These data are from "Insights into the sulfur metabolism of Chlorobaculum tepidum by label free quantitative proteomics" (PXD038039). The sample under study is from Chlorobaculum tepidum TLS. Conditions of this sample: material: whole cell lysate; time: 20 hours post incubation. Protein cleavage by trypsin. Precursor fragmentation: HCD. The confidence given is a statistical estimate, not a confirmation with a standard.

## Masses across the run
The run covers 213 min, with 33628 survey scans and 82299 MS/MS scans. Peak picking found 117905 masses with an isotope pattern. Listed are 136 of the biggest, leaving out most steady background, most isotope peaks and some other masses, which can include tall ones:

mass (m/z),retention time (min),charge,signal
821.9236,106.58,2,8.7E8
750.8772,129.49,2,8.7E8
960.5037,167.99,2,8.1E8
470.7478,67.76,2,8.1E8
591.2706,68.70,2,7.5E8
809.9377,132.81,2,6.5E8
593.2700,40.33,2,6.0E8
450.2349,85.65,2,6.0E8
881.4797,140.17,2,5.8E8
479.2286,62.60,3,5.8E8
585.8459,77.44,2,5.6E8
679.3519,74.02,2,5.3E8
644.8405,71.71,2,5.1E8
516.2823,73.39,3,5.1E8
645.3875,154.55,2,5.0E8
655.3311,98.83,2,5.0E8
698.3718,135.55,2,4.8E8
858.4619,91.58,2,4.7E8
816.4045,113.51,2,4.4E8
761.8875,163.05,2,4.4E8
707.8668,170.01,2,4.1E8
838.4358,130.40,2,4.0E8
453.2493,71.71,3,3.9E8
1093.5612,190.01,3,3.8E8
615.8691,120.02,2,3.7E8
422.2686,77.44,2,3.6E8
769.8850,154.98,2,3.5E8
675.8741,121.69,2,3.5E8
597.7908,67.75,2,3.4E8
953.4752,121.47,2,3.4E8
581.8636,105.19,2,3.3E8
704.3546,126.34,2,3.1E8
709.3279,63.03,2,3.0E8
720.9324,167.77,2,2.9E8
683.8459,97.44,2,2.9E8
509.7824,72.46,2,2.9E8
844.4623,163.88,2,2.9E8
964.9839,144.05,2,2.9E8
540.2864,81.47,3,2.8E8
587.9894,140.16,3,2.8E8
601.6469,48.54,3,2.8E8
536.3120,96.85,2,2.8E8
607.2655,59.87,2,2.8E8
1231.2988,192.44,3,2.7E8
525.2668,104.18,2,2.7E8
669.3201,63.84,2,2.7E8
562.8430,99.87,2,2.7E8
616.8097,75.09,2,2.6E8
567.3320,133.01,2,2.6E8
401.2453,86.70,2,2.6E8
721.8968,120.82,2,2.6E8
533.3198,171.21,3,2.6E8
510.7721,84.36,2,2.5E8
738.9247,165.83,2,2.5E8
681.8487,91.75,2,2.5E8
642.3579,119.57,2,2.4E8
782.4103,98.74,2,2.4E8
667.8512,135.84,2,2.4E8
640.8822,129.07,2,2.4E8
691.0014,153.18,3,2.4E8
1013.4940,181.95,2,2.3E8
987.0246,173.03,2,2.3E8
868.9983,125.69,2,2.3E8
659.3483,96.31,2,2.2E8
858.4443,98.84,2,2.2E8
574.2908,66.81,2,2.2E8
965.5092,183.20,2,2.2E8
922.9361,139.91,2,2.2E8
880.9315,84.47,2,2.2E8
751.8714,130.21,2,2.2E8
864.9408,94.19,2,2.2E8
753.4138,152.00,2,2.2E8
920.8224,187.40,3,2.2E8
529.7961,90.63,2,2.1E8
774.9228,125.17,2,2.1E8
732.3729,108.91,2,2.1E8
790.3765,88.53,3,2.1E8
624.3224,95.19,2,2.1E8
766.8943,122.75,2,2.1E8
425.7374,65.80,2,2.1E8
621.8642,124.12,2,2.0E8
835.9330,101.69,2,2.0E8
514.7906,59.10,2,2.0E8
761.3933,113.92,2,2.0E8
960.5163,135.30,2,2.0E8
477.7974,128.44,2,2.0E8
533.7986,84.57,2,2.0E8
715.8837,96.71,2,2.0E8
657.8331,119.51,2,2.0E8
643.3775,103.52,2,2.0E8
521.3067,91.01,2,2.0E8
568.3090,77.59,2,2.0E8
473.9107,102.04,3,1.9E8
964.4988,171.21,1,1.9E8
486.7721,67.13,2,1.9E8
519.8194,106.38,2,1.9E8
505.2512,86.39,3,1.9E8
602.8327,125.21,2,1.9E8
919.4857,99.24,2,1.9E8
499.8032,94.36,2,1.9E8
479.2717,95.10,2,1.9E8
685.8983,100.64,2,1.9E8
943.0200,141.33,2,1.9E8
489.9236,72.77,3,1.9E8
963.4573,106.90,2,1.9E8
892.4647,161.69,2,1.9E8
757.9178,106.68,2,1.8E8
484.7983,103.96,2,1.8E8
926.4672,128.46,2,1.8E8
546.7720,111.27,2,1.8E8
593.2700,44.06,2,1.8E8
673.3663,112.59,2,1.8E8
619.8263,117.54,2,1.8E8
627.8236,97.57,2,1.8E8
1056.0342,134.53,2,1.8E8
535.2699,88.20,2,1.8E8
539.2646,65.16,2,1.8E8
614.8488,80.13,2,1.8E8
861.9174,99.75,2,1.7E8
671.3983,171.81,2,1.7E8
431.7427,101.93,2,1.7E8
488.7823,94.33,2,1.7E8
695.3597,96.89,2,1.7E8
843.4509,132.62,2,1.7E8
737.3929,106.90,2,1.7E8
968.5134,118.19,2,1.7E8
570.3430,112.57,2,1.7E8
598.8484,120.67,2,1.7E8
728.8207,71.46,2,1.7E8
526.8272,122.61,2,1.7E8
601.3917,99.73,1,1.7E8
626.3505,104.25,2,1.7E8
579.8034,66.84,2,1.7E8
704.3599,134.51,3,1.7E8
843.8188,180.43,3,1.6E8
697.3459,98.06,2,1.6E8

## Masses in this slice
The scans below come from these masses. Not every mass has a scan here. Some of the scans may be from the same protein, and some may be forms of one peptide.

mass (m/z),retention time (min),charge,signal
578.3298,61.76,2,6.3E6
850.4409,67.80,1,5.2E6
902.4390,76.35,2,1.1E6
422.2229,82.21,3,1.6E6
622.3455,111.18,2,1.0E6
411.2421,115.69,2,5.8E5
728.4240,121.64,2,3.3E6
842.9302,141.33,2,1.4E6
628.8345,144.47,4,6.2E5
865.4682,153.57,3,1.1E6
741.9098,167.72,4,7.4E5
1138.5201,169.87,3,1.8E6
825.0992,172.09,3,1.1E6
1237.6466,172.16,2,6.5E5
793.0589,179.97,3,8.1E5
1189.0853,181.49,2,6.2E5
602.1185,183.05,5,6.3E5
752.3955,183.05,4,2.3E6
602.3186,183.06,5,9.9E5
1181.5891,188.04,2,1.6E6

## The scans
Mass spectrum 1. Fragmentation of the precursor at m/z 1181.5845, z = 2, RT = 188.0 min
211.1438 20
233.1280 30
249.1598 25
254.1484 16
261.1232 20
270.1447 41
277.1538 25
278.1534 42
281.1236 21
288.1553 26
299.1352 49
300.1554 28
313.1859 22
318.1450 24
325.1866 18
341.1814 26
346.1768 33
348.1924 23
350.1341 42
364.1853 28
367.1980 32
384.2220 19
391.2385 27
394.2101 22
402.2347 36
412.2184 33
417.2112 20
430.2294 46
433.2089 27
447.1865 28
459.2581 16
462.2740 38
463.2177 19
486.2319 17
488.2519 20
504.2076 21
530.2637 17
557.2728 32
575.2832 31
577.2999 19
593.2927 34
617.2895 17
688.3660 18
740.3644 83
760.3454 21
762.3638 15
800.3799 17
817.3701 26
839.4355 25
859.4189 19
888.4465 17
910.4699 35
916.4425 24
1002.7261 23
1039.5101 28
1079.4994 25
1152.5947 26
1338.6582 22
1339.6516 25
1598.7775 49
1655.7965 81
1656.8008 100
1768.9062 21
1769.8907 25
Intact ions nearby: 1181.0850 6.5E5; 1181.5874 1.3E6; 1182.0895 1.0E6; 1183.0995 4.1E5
Assigned peaks:
278.1534 y2 +MK
391.2385 y3 +L
462.2740 y4 +A
577.2999 y5 +D
740.3644 y6 +Y
839.4355 y7 +V
910.4699 y8 +A
1039.5101 y9 +E
1152.5947 y10 +I
1338.6582 y12 +GE
1598.7775 y14 +PY
1655.7965 y15 +G
430.2294 b5
593.2927 b6 +Y
261.1232 y2-NH3
299.1352 b4-H2O
412.2184 b5-H2O
575.2832 b6-H2O
688.3660 b7-H2O
402.2347 a5
270.1447 SSL-H2O internal
288.1553 SSL internal
300.1554 GEI internal
318.1450 GPY internal
346.1768 SLY-H2O internal
350.1341 YGE internal
364.1853 SLY internal
447.1865 PYGE internal
463.2177 YGEI internal
1339.6516 y12 isotope
1656.8008 y15 isotope
Peptide: AASSLYIGPYGEIEAVYDALMK at M+1 (0.99)
From: AraC effector-binding domain-containing protein (CT0179, Q8KFZ1)

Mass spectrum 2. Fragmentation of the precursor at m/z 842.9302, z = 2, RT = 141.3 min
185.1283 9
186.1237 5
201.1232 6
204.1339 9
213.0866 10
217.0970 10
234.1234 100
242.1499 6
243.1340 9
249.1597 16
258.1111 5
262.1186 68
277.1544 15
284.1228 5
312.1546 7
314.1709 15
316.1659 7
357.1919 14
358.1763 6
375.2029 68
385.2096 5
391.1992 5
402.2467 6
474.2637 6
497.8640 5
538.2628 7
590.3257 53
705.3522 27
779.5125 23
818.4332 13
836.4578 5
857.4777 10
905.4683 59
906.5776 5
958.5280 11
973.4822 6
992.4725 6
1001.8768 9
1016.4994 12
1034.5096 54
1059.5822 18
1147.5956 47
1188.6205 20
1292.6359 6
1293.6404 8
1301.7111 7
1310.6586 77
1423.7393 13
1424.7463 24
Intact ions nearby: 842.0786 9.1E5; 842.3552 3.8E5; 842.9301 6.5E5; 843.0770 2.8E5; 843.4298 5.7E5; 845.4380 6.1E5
Assigned peaks:
402.2467 y3 +NLR
590.3257 y5 +ST
705.3522 y6 +D
818.4332 y7 +I
905.4683 y8 +S
1034.5096 y9 +E
1147.5956 y10 +L
1310.6586 y11 +Y
1423.7393 y12 +I
262.1186 b2 +NF
375.2029 b3 +I
538.2628 b4 +Y
1016.4994 y9-H2O
1293.6404 y11-NH3
357.1919 b3-H2O
358.1763 b3-NH3
234.1234 a2
201.1232 SI internal
243.1340 LE internal
249.1597 IY-CO internal
277.1544 IY internal
Peptide: NFIYLESIDSTNLR (0.99)
From: Bifunctional ligase/repressor BirA (birA, Q8KGB5)
Probably mixed in: ALEALETTGLAELAQR [z=2] - b2 185.1283, b3 314.1709, b4 385.2096, y8 857.4777, y9 958.5280, y10 1059.5822, y11 1188.6205, y12 1301.7111

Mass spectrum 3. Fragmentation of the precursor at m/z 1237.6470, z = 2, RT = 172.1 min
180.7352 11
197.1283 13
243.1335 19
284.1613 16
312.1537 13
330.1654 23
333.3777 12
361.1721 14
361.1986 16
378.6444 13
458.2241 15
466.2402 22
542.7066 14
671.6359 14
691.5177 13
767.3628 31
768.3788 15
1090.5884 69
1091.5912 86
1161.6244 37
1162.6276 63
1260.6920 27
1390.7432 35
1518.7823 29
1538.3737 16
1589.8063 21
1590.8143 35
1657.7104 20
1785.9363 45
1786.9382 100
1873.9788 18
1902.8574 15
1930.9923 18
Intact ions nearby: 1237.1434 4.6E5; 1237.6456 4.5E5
Assigned peaks:
466.2402 y4
767.3628 y7 +ATE
1090.5884 y10 +PLL
1161.6244 y11 +A
1260.6920 y12 +V
1518.7823 y14 +EE
1589.8063 y15 +A
1785.9363 y17 +PV
243.1335 b2 +LE
330.1654 b3 +S
361.1986 y3-H2O
312.1537 b3-H2O
284.1613 SPV internal
1091.5912 y10 isotope
1162.6276 y11 isotope
1590.8143 y15 isotope
1786.9382 y17 isotope
Peptide: LESLTGSPVAEEVAPLLATESFGR at M+1 (0.90)
From: Bifunctional ligase/repressor BirA (birA, Q8KGB5)

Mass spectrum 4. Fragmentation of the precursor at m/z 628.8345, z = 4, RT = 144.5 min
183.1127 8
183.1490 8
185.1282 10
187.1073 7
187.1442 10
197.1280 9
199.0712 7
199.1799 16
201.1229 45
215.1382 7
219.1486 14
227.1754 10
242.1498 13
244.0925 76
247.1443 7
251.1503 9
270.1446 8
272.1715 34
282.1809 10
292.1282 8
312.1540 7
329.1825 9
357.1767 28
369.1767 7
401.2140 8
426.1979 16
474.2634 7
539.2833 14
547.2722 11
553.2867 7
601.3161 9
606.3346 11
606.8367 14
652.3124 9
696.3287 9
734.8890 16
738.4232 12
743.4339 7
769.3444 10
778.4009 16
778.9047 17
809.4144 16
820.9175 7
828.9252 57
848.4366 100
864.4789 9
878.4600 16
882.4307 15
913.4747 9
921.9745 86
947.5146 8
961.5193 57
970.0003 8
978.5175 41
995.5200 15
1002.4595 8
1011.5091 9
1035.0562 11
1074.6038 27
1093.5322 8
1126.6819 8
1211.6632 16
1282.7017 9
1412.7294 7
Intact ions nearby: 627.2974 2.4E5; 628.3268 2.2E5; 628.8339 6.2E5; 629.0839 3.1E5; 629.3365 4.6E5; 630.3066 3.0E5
Assigned peaks:
272.1715 y2 +PR
401.2140 y3 +E
652.3124 y5 +NH
848.4366 y7 +PV
961.5193 y8 +L
1074.6038 y9 +L
1211.6632 y10 +H
606.3346 y10++
1282.7017 y11 +A
734.8890 y13++ +GE
778.4009 y14++ +S
828.9252 y15++ +T
878.4600 y16++ +V
921.9745 y17++ +S
978.5175 y18++ +L
1035.0562 y19++ +L
201.1229 b2 +TV
970.0003 y18-NH3++
183.1127 b2-H2O
426.1979 b5-H2O
539.2833 b6-H2O
185.1282 AL internal
187.1073 SV internal
197.1280 PV internal
199.1799 LL-CO internal
227.1754 LL internal
242.1498 GAL internal
244.0925 DGA internal
251.1503 HL internal
357.1767 DGAL internal
606.8367 y10++ isotope
778.9047 y14++ isotope
Peptide: TVDGALLSVTSGEAHLLPVNHEPR (0.99)
From: Bifunctional ligase/repressor BirA (birA, Q8KGB5)

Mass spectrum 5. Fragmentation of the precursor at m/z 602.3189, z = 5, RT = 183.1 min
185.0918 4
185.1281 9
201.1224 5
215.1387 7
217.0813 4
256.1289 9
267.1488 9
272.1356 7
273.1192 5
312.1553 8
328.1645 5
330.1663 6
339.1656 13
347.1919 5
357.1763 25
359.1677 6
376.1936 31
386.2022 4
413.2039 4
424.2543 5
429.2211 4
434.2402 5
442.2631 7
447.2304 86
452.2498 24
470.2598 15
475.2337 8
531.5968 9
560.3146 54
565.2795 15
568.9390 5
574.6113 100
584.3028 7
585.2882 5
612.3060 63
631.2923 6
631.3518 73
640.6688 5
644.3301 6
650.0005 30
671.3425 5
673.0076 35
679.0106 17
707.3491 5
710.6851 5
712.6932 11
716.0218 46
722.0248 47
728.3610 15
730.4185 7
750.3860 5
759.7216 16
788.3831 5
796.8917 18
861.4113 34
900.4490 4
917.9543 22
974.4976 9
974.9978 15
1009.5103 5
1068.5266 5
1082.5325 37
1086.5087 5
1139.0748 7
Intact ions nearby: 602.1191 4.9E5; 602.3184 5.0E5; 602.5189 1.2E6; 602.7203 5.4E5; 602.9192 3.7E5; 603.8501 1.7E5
Assigned peaks:
376.1936 y3 +SNR
447.2304 y4 +A
560.3146 y5 +L
631.3518 y6 +A
730.4185 y7 +V
386.2022 b7++
900.4490 b8 +E
1086.5087 b10 +AD
671.3425 b12++ +RV
728.3610 b13++ +N
796.8917 b14++ +H
531.5968 b14+++
861.4113 b15++ +E
574.6113 b15+++
917.9543 b16++ +I
612.3060 b16+++
974.4976 b17++ +L
650.0005 b17+++
679.0106 b18+++ +S
1082.5325 b19++ +E
722.0248 b19+++
1139.0748 b20++ +I
759.7216 b20+++
272.1356 y2-NH3
359.1677 y3-NH3
429.2211 y4-H2O
788.3831 b14-NH3++
185.1281 AL internal
201.1224 LS internal
217.0813 SE internal
273.1192 ASN internal
312.1553 LSE-H2O internal
330.1663 LSE internal
974.9978 b17++ isotope
Peptide: IRDDVATEADRVNHEILSEIVALASNR at M+1 (0.99)
From: Uncharacterized protein (CT0528, Q8KF04)

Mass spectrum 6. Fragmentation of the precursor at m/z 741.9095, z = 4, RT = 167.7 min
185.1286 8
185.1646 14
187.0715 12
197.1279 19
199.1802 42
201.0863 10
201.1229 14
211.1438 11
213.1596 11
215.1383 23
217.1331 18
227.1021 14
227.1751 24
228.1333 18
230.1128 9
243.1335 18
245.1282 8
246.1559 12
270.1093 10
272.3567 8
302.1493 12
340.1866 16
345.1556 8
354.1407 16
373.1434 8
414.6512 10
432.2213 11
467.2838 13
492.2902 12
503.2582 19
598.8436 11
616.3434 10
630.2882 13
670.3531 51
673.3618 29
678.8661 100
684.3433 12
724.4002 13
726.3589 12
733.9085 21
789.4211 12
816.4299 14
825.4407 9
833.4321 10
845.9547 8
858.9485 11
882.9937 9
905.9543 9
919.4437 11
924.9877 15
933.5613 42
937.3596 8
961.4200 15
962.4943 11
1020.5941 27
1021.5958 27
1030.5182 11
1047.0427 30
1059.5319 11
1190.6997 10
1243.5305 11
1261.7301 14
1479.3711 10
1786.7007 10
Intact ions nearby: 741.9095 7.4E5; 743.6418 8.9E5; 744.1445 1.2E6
Assigned peaks:
933.5613 y8
467.2838 y8++
1020.5941 y9 +S
1190.6997 y11 +GL
1261.7301 y12 +A
243.1335 b2 +EL
215.1383 a2
1021.5958 y9 isotope
Peptide: ELKIEQFNTVLTGTEAGLSPQGHLLLR (0.60); another sequence or form (0.40)
From: Bifunctional ligase/repressor BirA (birA, Q8KGB5), if the peptide is right

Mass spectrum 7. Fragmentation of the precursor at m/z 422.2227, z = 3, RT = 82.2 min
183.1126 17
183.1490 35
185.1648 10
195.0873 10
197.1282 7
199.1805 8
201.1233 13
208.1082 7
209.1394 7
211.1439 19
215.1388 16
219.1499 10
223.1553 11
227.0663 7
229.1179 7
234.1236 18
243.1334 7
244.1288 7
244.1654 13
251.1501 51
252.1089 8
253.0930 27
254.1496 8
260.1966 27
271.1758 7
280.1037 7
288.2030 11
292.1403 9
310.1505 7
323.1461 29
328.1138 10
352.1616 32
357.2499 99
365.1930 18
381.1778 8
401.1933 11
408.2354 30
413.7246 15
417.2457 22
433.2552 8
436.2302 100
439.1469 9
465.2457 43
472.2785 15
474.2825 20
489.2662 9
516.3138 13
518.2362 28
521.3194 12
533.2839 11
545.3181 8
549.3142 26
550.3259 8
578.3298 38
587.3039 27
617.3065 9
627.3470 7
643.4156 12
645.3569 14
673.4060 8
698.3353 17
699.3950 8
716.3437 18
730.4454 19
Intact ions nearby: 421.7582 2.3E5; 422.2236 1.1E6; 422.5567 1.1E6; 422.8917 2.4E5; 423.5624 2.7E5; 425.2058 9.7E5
Assigned peaks:
260.1966 y2 +LK
357.2499 y3 +P
472.2785 y4 +D
587.3039 y5 +D
716.3437 y6 +E
251.1501 b2 +LH
365.1930 b4 +GG
436.2302 b5 +A
549.3142 b6 +L
698.3353 y6-H2O
223.1553 a2
408.2354 a5
521.3194 a6
252.1089 HGG internal
323.1461 HGGA internal
328.1138 DDP internal
Peptide: LHGGALEDDPLK (0.99)
From: Uncharacterized protein (CT0528, Q8KF04)

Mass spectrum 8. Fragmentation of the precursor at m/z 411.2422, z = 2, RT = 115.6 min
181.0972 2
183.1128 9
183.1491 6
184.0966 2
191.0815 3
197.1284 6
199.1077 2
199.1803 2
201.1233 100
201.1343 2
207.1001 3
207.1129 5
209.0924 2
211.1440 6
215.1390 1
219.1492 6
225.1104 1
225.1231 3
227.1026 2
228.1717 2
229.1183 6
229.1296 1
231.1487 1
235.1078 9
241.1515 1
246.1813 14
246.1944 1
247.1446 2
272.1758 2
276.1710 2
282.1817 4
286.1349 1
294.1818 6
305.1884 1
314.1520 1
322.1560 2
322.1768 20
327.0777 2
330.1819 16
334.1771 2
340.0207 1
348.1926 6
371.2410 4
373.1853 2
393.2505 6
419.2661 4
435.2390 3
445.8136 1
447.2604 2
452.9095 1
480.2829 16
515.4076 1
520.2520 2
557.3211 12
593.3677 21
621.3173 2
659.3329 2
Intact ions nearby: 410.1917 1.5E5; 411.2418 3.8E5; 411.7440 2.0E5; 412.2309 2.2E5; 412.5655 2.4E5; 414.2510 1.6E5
Assigned peaks:
246.1813 y2 +VK
393.2505 y3 +F
480.2829 y4 +S
593.3677 y5 +I
229.1183 b2 +DI
228.1717 y2-H2O
201.1233 a2
207.1129 SF-CO internal
219.1492 FV-CO internal
235.1078 SF internal
247.1446 FV internal
330.1819 ISF-H2O internal
334.1771 SFV internal
348.1926 ISF internal
447.2604 ISFV internal
Peptide: DIISFVK (0.95)
From: Uncharacterized protein (CT1311, Q8KCU9)

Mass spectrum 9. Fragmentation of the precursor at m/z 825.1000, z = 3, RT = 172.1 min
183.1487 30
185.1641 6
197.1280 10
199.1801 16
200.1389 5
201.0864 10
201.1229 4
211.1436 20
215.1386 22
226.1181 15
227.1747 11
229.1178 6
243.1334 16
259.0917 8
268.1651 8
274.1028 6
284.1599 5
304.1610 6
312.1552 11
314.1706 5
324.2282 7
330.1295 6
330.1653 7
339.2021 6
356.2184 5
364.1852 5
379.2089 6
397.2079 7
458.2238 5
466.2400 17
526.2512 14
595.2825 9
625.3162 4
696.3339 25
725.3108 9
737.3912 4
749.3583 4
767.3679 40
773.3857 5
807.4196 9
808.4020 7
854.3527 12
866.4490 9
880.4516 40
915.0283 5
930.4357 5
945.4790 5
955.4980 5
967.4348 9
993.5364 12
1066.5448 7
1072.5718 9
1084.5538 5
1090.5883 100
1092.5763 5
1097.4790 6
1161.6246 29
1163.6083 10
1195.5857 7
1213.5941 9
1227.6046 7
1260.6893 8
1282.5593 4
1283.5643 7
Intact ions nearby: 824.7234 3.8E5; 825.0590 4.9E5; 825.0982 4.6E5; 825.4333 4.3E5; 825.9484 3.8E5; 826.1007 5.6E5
Assigned peaks:
379.2089 y3 +FGR
466.2400 y4 +S
595.2825 y5 +E
696.3339 y6 +T
767.3679 y7 +A
880.4516 y8 +L
993.5364 y9 +L
1090.5883 y10 +P
1161.6246 y11 +A
1260.6893 y12 +V
1072.5718 y21++
243.1334 b2 +LE
330.1653 b3 +S
1084.5538 b11
1213.5941 b12 +E
749.3583 y7-H2O
312.1552 b3-H2O
1066.5448 b11-H2O
1195.5857 b12-H2O
215.1386 a2
183.1487 PL-CO internal
197.1280 PV internal
199.1801 LL-CO internal
201.0864 AE internal
201.1229 SL internal
211.1436 PL internal
227.1747 LL internal
229.1178 EV internal
259.0917 EE internal
268.1651 PVA internal
284.1599 SPV internal
324.2282 PLL internal
330.1295 AEE internal
397.2079 PVAE internal
526.2512 PVAEE internal
625.3162 PVAEEV internal
Peptide: LESLTGSPVAEEVAPLLATESFGR (0.99)
From: Bifunctional ligase/repressor BirA (birA, Q8KGB5)

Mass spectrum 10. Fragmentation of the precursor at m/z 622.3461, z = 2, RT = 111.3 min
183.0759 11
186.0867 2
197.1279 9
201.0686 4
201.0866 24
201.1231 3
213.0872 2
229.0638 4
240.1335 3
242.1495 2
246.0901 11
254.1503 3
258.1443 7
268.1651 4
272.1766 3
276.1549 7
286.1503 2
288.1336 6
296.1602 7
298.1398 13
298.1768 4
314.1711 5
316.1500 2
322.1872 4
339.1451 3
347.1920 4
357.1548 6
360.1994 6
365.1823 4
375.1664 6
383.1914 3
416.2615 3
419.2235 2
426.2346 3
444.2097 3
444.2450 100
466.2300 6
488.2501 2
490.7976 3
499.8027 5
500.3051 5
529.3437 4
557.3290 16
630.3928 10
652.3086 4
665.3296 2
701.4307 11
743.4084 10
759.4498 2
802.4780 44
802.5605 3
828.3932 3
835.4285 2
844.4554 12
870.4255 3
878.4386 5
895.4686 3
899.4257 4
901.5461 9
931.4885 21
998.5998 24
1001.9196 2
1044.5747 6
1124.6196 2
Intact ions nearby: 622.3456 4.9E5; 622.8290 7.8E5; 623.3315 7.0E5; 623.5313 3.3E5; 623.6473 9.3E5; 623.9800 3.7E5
Assigned peaks:
416.2615 y3 +LQR
529.3437 y4 +I
630.3928 y5 +T
701.4307 y6 +A
802.4780 y7 +T
901.5461 y8 +V
998.5998 y9 +P
499.8027 y9++
246.0901 b2 +MN
286.1503 y2-NH3
490.7976 y9-H2O++
229.0638 b2-NH3
298.1768 PVT internal
500.3051 y9++ isotope
Peptide: MNPVTATILQR (0.99)
From: Bifunctional ligase/repressor BirA (birA, Q8KGB5)
Probably mixed in: EALSTWIPAEK [z=2] - b2 201.0866, y2 276.1549, b3 314.1711, y3 347.1920, y4 444.2450, y5 557.3290, y6 743.4084, y7 844.4554, y8 931.4885, y9 1044.5747

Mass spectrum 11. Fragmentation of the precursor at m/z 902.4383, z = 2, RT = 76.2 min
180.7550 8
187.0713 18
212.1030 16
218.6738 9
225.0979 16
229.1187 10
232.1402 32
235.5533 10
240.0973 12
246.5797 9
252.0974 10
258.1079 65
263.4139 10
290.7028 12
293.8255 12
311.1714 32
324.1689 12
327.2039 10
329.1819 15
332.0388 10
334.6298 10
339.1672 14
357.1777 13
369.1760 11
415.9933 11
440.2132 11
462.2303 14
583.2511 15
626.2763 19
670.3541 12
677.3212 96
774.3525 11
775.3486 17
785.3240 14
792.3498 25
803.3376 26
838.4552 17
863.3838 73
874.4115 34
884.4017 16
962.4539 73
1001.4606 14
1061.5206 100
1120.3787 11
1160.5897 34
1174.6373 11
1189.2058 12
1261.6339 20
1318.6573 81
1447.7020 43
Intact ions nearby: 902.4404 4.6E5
Assigned peaks:
232.1402 y2 +GR
462.2303 y4 +TE
677.3212 y6 +SQ
792.3498 y7 +D
863.3838 y8 +A
962.4539 y9 +V
1061.5206 y10 +V
1160.5897 y11 +V
1261.6339 y12 +T
1318.6573 y13 +G
1447.7020 y14 +E
187.0713 b2 +EG
258.1079 b3 +A
357.1777 b4 +V
240.0973 b3-H2O
339.1672 b4-H2O
626.2763 b7-H2O
329.1819 a4
229.1187 VE internal
Peptide: EGAVEGTVVVADSQTEGR (0.99)
From: Bifunctional ligase/repressor BirA (birA, Q8KGB5)

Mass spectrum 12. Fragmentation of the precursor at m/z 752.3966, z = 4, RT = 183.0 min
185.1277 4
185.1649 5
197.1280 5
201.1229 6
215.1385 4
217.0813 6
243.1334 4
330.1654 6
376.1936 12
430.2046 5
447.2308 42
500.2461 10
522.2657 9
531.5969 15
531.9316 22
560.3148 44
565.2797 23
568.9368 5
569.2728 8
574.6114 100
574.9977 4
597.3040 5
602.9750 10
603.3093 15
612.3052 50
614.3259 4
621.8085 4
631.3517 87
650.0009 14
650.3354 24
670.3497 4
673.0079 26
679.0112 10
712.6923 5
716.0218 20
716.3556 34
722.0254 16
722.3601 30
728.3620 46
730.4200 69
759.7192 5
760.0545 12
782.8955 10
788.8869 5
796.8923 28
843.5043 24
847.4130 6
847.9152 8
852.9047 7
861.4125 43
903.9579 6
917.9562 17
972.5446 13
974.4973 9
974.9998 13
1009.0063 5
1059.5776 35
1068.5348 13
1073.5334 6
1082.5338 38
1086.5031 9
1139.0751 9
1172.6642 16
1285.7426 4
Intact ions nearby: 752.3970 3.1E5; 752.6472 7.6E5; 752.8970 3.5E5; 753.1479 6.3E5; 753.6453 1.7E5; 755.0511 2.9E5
Assigned peaks:
376.1936 y3 +SNR
447.2308 y4 +A
560.3148 y5 +L
631.3517 y6 +A
730.4200 y7 +V
843.5043 y8 +I
972.5446 y9 +E
1059.5776 y10 +S
1172.6642 y11 +L
1285.7426 y12 +I
500.2461 b4
670.3497 b6 +VA
1086.5031 b10
621.8085 b11++ +R
728.3620 b13++ +VN
796.8923 b14++ +H
531.5969 b14+++
861.4125 b15++ +E
574.6114 b15+++
917.9562 b16++ +I
612.3052 b16+++
974.4973 b17++ +L
650.0009 b17+++
679.0112 b18+++ +S
1082.5338 b19++ +E
722.0254 b19+++
1139.0751 b20++ +I
759.7192 b20+++
430.2046 y4-NH3
614.3259 y6-NH3
852.9047 b15-NH3++
1009.0063 b18-H2O++
1073.5334 b19-H2O++
185.1277 AL internal
201.1229 LS internal
215.1385 EI-CO internal
217.0813 SE internal
243.1334 EI internal
330.1654 LSE internal
531.9316 b14+++ isotope
650.3354 b17+++ isotope
722.3601 b19+++ isotope
760.0545 b20+++ isotope
974.9998 b17++ isotope
Peptide: IRDDVATEADRVNHEILSEIVALASNR (0.99)
From: Uncharacterized protein (CT0528, Q8KF04)

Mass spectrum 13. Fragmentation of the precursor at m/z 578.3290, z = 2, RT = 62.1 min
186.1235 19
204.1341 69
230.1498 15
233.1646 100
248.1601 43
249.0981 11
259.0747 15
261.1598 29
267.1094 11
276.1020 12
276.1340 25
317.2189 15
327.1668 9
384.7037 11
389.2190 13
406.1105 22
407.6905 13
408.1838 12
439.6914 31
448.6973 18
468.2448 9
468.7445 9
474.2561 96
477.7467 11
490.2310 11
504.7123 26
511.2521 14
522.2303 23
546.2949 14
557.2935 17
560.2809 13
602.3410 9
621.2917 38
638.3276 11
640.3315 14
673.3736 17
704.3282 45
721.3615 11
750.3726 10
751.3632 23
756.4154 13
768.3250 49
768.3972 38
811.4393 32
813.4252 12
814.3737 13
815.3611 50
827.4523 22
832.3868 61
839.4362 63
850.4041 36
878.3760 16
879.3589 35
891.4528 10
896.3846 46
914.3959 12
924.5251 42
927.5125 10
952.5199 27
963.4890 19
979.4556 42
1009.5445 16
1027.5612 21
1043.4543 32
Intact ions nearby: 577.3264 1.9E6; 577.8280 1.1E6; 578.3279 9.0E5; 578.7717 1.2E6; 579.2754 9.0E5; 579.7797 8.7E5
Assigned peaks:
204.1341 y2 +GK
317.2189 y3 +I
768.3972 b7
384.7037 b7++
839.4362 b8 +A
952.5199 b9 +I
1009.5445 b10 +G
186.1235 y2-H2O
811.4393 a8
924.5251 a9
Peptide: RNPETLGAIGK (0.90)
From: Uncharacterized protein (CT0528, Q8KF04)
Probably mixed in: IFQM(ox)M(ox)PETK [z=2] - y2 248.1601, b2 261.1598, b3 389.2190, y4 474.2561, y5 621.2917, y6 768.3250, y7 896.3846, y8 1043.4543

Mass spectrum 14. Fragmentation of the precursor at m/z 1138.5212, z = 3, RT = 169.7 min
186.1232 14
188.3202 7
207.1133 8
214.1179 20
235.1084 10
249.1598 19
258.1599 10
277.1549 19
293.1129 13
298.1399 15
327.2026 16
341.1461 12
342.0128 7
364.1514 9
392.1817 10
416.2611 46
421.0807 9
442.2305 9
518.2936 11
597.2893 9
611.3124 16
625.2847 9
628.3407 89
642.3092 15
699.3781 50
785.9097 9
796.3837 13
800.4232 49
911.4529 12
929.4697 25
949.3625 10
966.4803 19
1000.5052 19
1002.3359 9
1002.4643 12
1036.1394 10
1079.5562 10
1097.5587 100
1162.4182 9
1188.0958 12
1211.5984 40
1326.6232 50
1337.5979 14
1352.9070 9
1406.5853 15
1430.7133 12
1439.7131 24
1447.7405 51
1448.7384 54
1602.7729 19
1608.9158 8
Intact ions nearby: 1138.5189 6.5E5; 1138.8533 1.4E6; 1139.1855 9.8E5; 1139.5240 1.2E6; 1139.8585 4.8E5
Assigned peaks:
416.2611 y3 +QLR
628.3407 y5 +PD
699.3781 y6 +A
800.4232 y7 +T
929.4697 y8 +E
1000.5052 y9 +A
1097.5587 y10 +P
1211.5984 y11 +N
1326.6232 y12 +D
1439.7131 y13 +L
1602.7729 y14 +Y
949.3625 b8
1406.5853 b13
611.3124 y5-NH3
911.4529 y8-H2O
1079.5562 y10-H2O
258.1599 a2
207.1133 AY-CO internal
235.1084 AY internal
249.1598 IY-CO internal
277.1549 IY internal
293.1129 YE internal
298.1399 PAE internal
341.1461 PDQ internal
364.1514 EAY internal
392.1817 YLD internal
Peptide: WVDDNGFDLSGEAYEIYLDNPAETAPDQLR (0.90)
From: AraC effector-binding domain-containing protein (CT0179, Q8KFZ1)
Probably mixed in: NVIDEAWPGDVIGLYDNGSLK [z=2] - b2 214.1179, b3 327.2026, b4 442.2305, y5 518.2936, b6 642.3092, y7 796.3837, y14 1447.7405

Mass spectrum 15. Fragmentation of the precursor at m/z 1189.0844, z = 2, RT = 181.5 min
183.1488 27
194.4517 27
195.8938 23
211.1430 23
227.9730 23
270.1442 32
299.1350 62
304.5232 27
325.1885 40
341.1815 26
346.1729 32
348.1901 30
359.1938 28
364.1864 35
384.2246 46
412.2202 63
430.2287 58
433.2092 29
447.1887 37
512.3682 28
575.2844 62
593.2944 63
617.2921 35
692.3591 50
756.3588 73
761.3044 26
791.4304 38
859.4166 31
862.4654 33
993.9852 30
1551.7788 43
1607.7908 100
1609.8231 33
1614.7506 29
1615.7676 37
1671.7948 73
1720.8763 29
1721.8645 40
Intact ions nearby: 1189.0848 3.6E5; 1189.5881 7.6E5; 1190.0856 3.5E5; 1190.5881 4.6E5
Assigned peaks:
756.3588 y6
1614.7506 y14
1671.7948 y15 +G
430.2287 b5
593.2944 b6 +Y
692.3591 y6-CH4SO
791.4304 y7-CH4SO
862.4654 y8-CH4SO
1607.7908 y15-CH4SO
1720.8763 y16-CH4SO
299.1350 b4-H2O
412.2202 b5-H2O
575.2844 b6-H2O
346.1729 SLY-H2O internal
359.1938 ASSL internal
364.1864 SLY internal
447.1887 PYGE internal
1615.7676 y14 isotope
Peptide: AASSLYIGPYGEIEAVYDALM(ox)K (0.60); another sequence or form (0.40)
From: AraC effector-binding domain-containing protein (CT0179, Q8KFZ1), if the peptide is right

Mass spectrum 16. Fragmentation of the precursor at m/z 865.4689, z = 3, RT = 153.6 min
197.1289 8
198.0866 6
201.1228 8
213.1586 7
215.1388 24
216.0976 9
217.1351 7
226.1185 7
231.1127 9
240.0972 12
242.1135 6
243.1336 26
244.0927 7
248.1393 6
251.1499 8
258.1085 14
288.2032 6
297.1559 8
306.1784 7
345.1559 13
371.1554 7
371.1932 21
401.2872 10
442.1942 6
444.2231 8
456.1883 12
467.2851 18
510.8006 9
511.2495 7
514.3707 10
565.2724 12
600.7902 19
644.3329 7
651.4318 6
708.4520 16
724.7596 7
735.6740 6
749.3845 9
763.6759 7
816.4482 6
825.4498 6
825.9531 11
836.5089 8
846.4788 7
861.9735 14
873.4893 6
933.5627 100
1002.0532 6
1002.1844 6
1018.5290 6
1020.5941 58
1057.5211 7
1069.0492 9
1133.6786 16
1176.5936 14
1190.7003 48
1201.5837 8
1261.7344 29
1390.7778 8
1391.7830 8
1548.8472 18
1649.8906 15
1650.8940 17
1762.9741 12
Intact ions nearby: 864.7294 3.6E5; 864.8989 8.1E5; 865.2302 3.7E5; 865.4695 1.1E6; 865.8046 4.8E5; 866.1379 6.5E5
Assigned peaks:
288.2032 y2 +LR
401.2872 y3 +L
514.3707 y4 +L
651.4318 y5 +H
708.4520 y6 +G
836.5089 y7 +Q
933.5627 y8 +P
467.2851 y8++
1020.5941 y9 +S
510.8006 y9++
1133.6786 y10 +L
1190.7003 y11 +G
1261.7344 y12 +A
1390.7778 y13 +E
1548.8472 y15 +GT
1649.8906 y16 +T
825.4498 y16++
1762.9741 y17 +L
243.1336 b2 +IE
371.1932 b3 +Q
816.4482 y16-H2O++
215.1388 a2
198.0866 NT-H2O internal
201.1228 TV internal
213.1586 VL internal
216.0976 NT internal
226.1185 PQ internal
240.0972 EQ-H2O internal
251.1499 HL internal
258.1085 EQ internal
825.9531 y16++ isotope
1391.7830 y13 isotope
1650.8940 y16 isotope
Peptide: IEQFNTVLTGTEAGLSPQGHLLLR (0.99)
From: Bifunctional ligase/repressor BirA (birA, Q8KGB5)

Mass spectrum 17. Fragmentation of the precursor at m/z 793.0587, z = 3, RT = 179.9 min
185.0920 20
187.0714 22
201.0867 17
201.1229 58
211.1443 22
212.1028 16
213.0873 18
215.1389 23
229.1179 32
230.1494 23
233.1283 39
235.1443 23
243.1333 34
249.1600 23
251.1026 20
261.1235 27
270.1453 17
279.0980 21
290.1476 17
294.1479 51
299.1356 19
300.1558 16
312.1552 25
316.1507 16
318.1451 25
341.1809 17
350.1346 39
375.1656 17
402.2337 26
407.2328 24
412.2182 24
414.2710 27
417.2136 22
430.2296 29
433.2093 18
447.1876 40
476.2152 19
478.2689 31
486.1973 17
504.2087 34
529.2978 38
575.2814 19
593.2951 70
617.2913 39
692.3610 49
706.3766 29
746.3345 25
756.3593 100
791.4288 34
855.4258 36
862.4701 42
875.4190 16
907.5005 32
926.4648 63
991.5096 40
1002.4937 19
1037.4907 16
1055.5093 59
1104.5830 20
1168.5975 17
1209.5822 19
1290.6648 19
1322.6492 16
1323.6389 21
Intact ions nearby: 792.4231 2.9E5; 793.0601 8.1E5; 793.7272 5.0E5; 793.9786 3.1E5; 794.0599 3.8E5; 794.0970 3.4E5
Assigned peaks:
294.1479 y2 +M(ox)K
407.2328 y3 +L
478.2689 y4 +A
756.3593 y6 +YD
855.4258 y7 +V
926.4648 y8 +A
1055.5093 y9 +E
1168.5975 y10 +I
430.2296 b5
593.2951 b6 +Y
706.3766 b7 +I
1209.5822 b12
1322.6492 b13 +I
230.1494 y2-CH4SO
414.2710 y4-CH4SO
529.2978 y5-CH4SO
692.3610 y6-CH4SO
791.4288 y7-CH4SO
862.4701 y8-CH4SO
991.5096 y9-CH4SO
1037.4907 y9-H2O
1290.6648 y12-CH4SO
212.1028 b3-H2O
299.1356 b4-H2O
412.2182 b5-H2O
575.2814 b6-H2O
402.2337 a5
300.1558 GEI internal
318.1451 GPY internal
350.1346 YGE internal
375.1656 GPYG internal
447.1876 PYGE internal
Peptide: AASSLYIGPYGEIEAVYDALM(ox)K (0.99)
From: AraC effector-binding domain-containing protein (CT0179, Q8KFZ1)

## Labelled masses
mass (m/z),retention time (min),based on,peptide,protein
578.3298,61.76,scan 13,RNPETLGAIGK,Uncharacterized protein (Q8KF04)
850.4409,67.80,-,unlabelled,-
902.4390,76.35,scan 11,EGAVEGTVVVADSQTEGR,birA
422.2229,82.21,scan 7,LHGGALEDDPLK,Uncharacterized protein (Q8KF04)
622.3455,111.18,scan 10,MNPVTATILQR,birA
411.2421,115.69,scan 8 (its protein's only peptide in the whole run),DIISFVK,Uncharacterized protein (Q8KCU9) (rests on one peptide)
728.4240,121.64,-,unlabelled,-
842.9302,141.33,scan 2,NFIYLESIDSTNLR,birA
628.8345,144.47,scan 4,TVDGALLSVTSGEAHLLPVNHEPR,birA
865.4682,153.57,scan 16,IEQFNTVLTGTEAGLSPQGHLLLR,birA
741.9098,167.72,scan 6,ELKIEQFNTVLTGTEAGLSPQGHLLLR (uncertain),"birA, if the peptide is right"
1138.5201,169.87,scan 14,WVDDNGFDLSGEAYEIYLDNPAETAPDQLR,AraC effector-binding domain-containing protein (Q8KFZ1)
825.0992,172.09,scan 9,LESLTGSPVAEEVAPLLATESFGR,birA
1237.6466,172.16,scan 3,LESLTGSPVAEEVAPLLATESFGR at M+1,birA
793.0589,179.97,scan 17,AASSLYIGPYGEIEAVYDALM(ox)K,AraC effector-binding domain-containing protein (Q8KFZ1)
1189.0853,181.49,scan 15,AASSLYIGPYGEIEAVYDALM(ox)K (uncertain),"AraC effector-binding domain-containing protein (Q8KFZ1), if the peptide is right"
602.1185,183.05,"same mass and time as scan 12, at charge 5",IRDDVATEADRVNHEILSEIVALASNR,Uncharacterized protein (Q8KF04)
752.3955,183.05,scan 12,IRDDVATEADRVNHEILSEIVALASNR,Uncharacterized protein (Q8KF04)
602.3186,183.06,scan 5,IRDDVATEADRVNHEILSEIVALASNR at M+1,Uncharacterized protein (Q8KF04)
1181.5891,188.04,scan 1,AASSLYIGPYGEIEAVYDALMK at M+1,AraC effector-binding domain-containing protein (Q8KFZ1)

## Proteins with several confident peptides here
- Scans 1, 14 and 17: 2 peptides of AraC effector-binding domain-containing protein (CT0179, Q8KFZ1). These scans cover residues 97-148 of its 158 residues. Scan 15 may belong here too.
- Scans 2, 3, 4, 9, 10, 11 and 16: 6 peptides of Bifunctional ligase/repressor BirA (birA, Q8KGB5). These scans cover residues 1-11, 59-96, 103-120 and 284-331 of its 333 residues. Scan 6 may belong here too.
- Scans 5, 7, 12 and 13: 3 peptides of Uncharacterized protein (CT0528, Q8KF04). These scans cover residues 9-19, 32-58 and 88-99 of its 103 residues.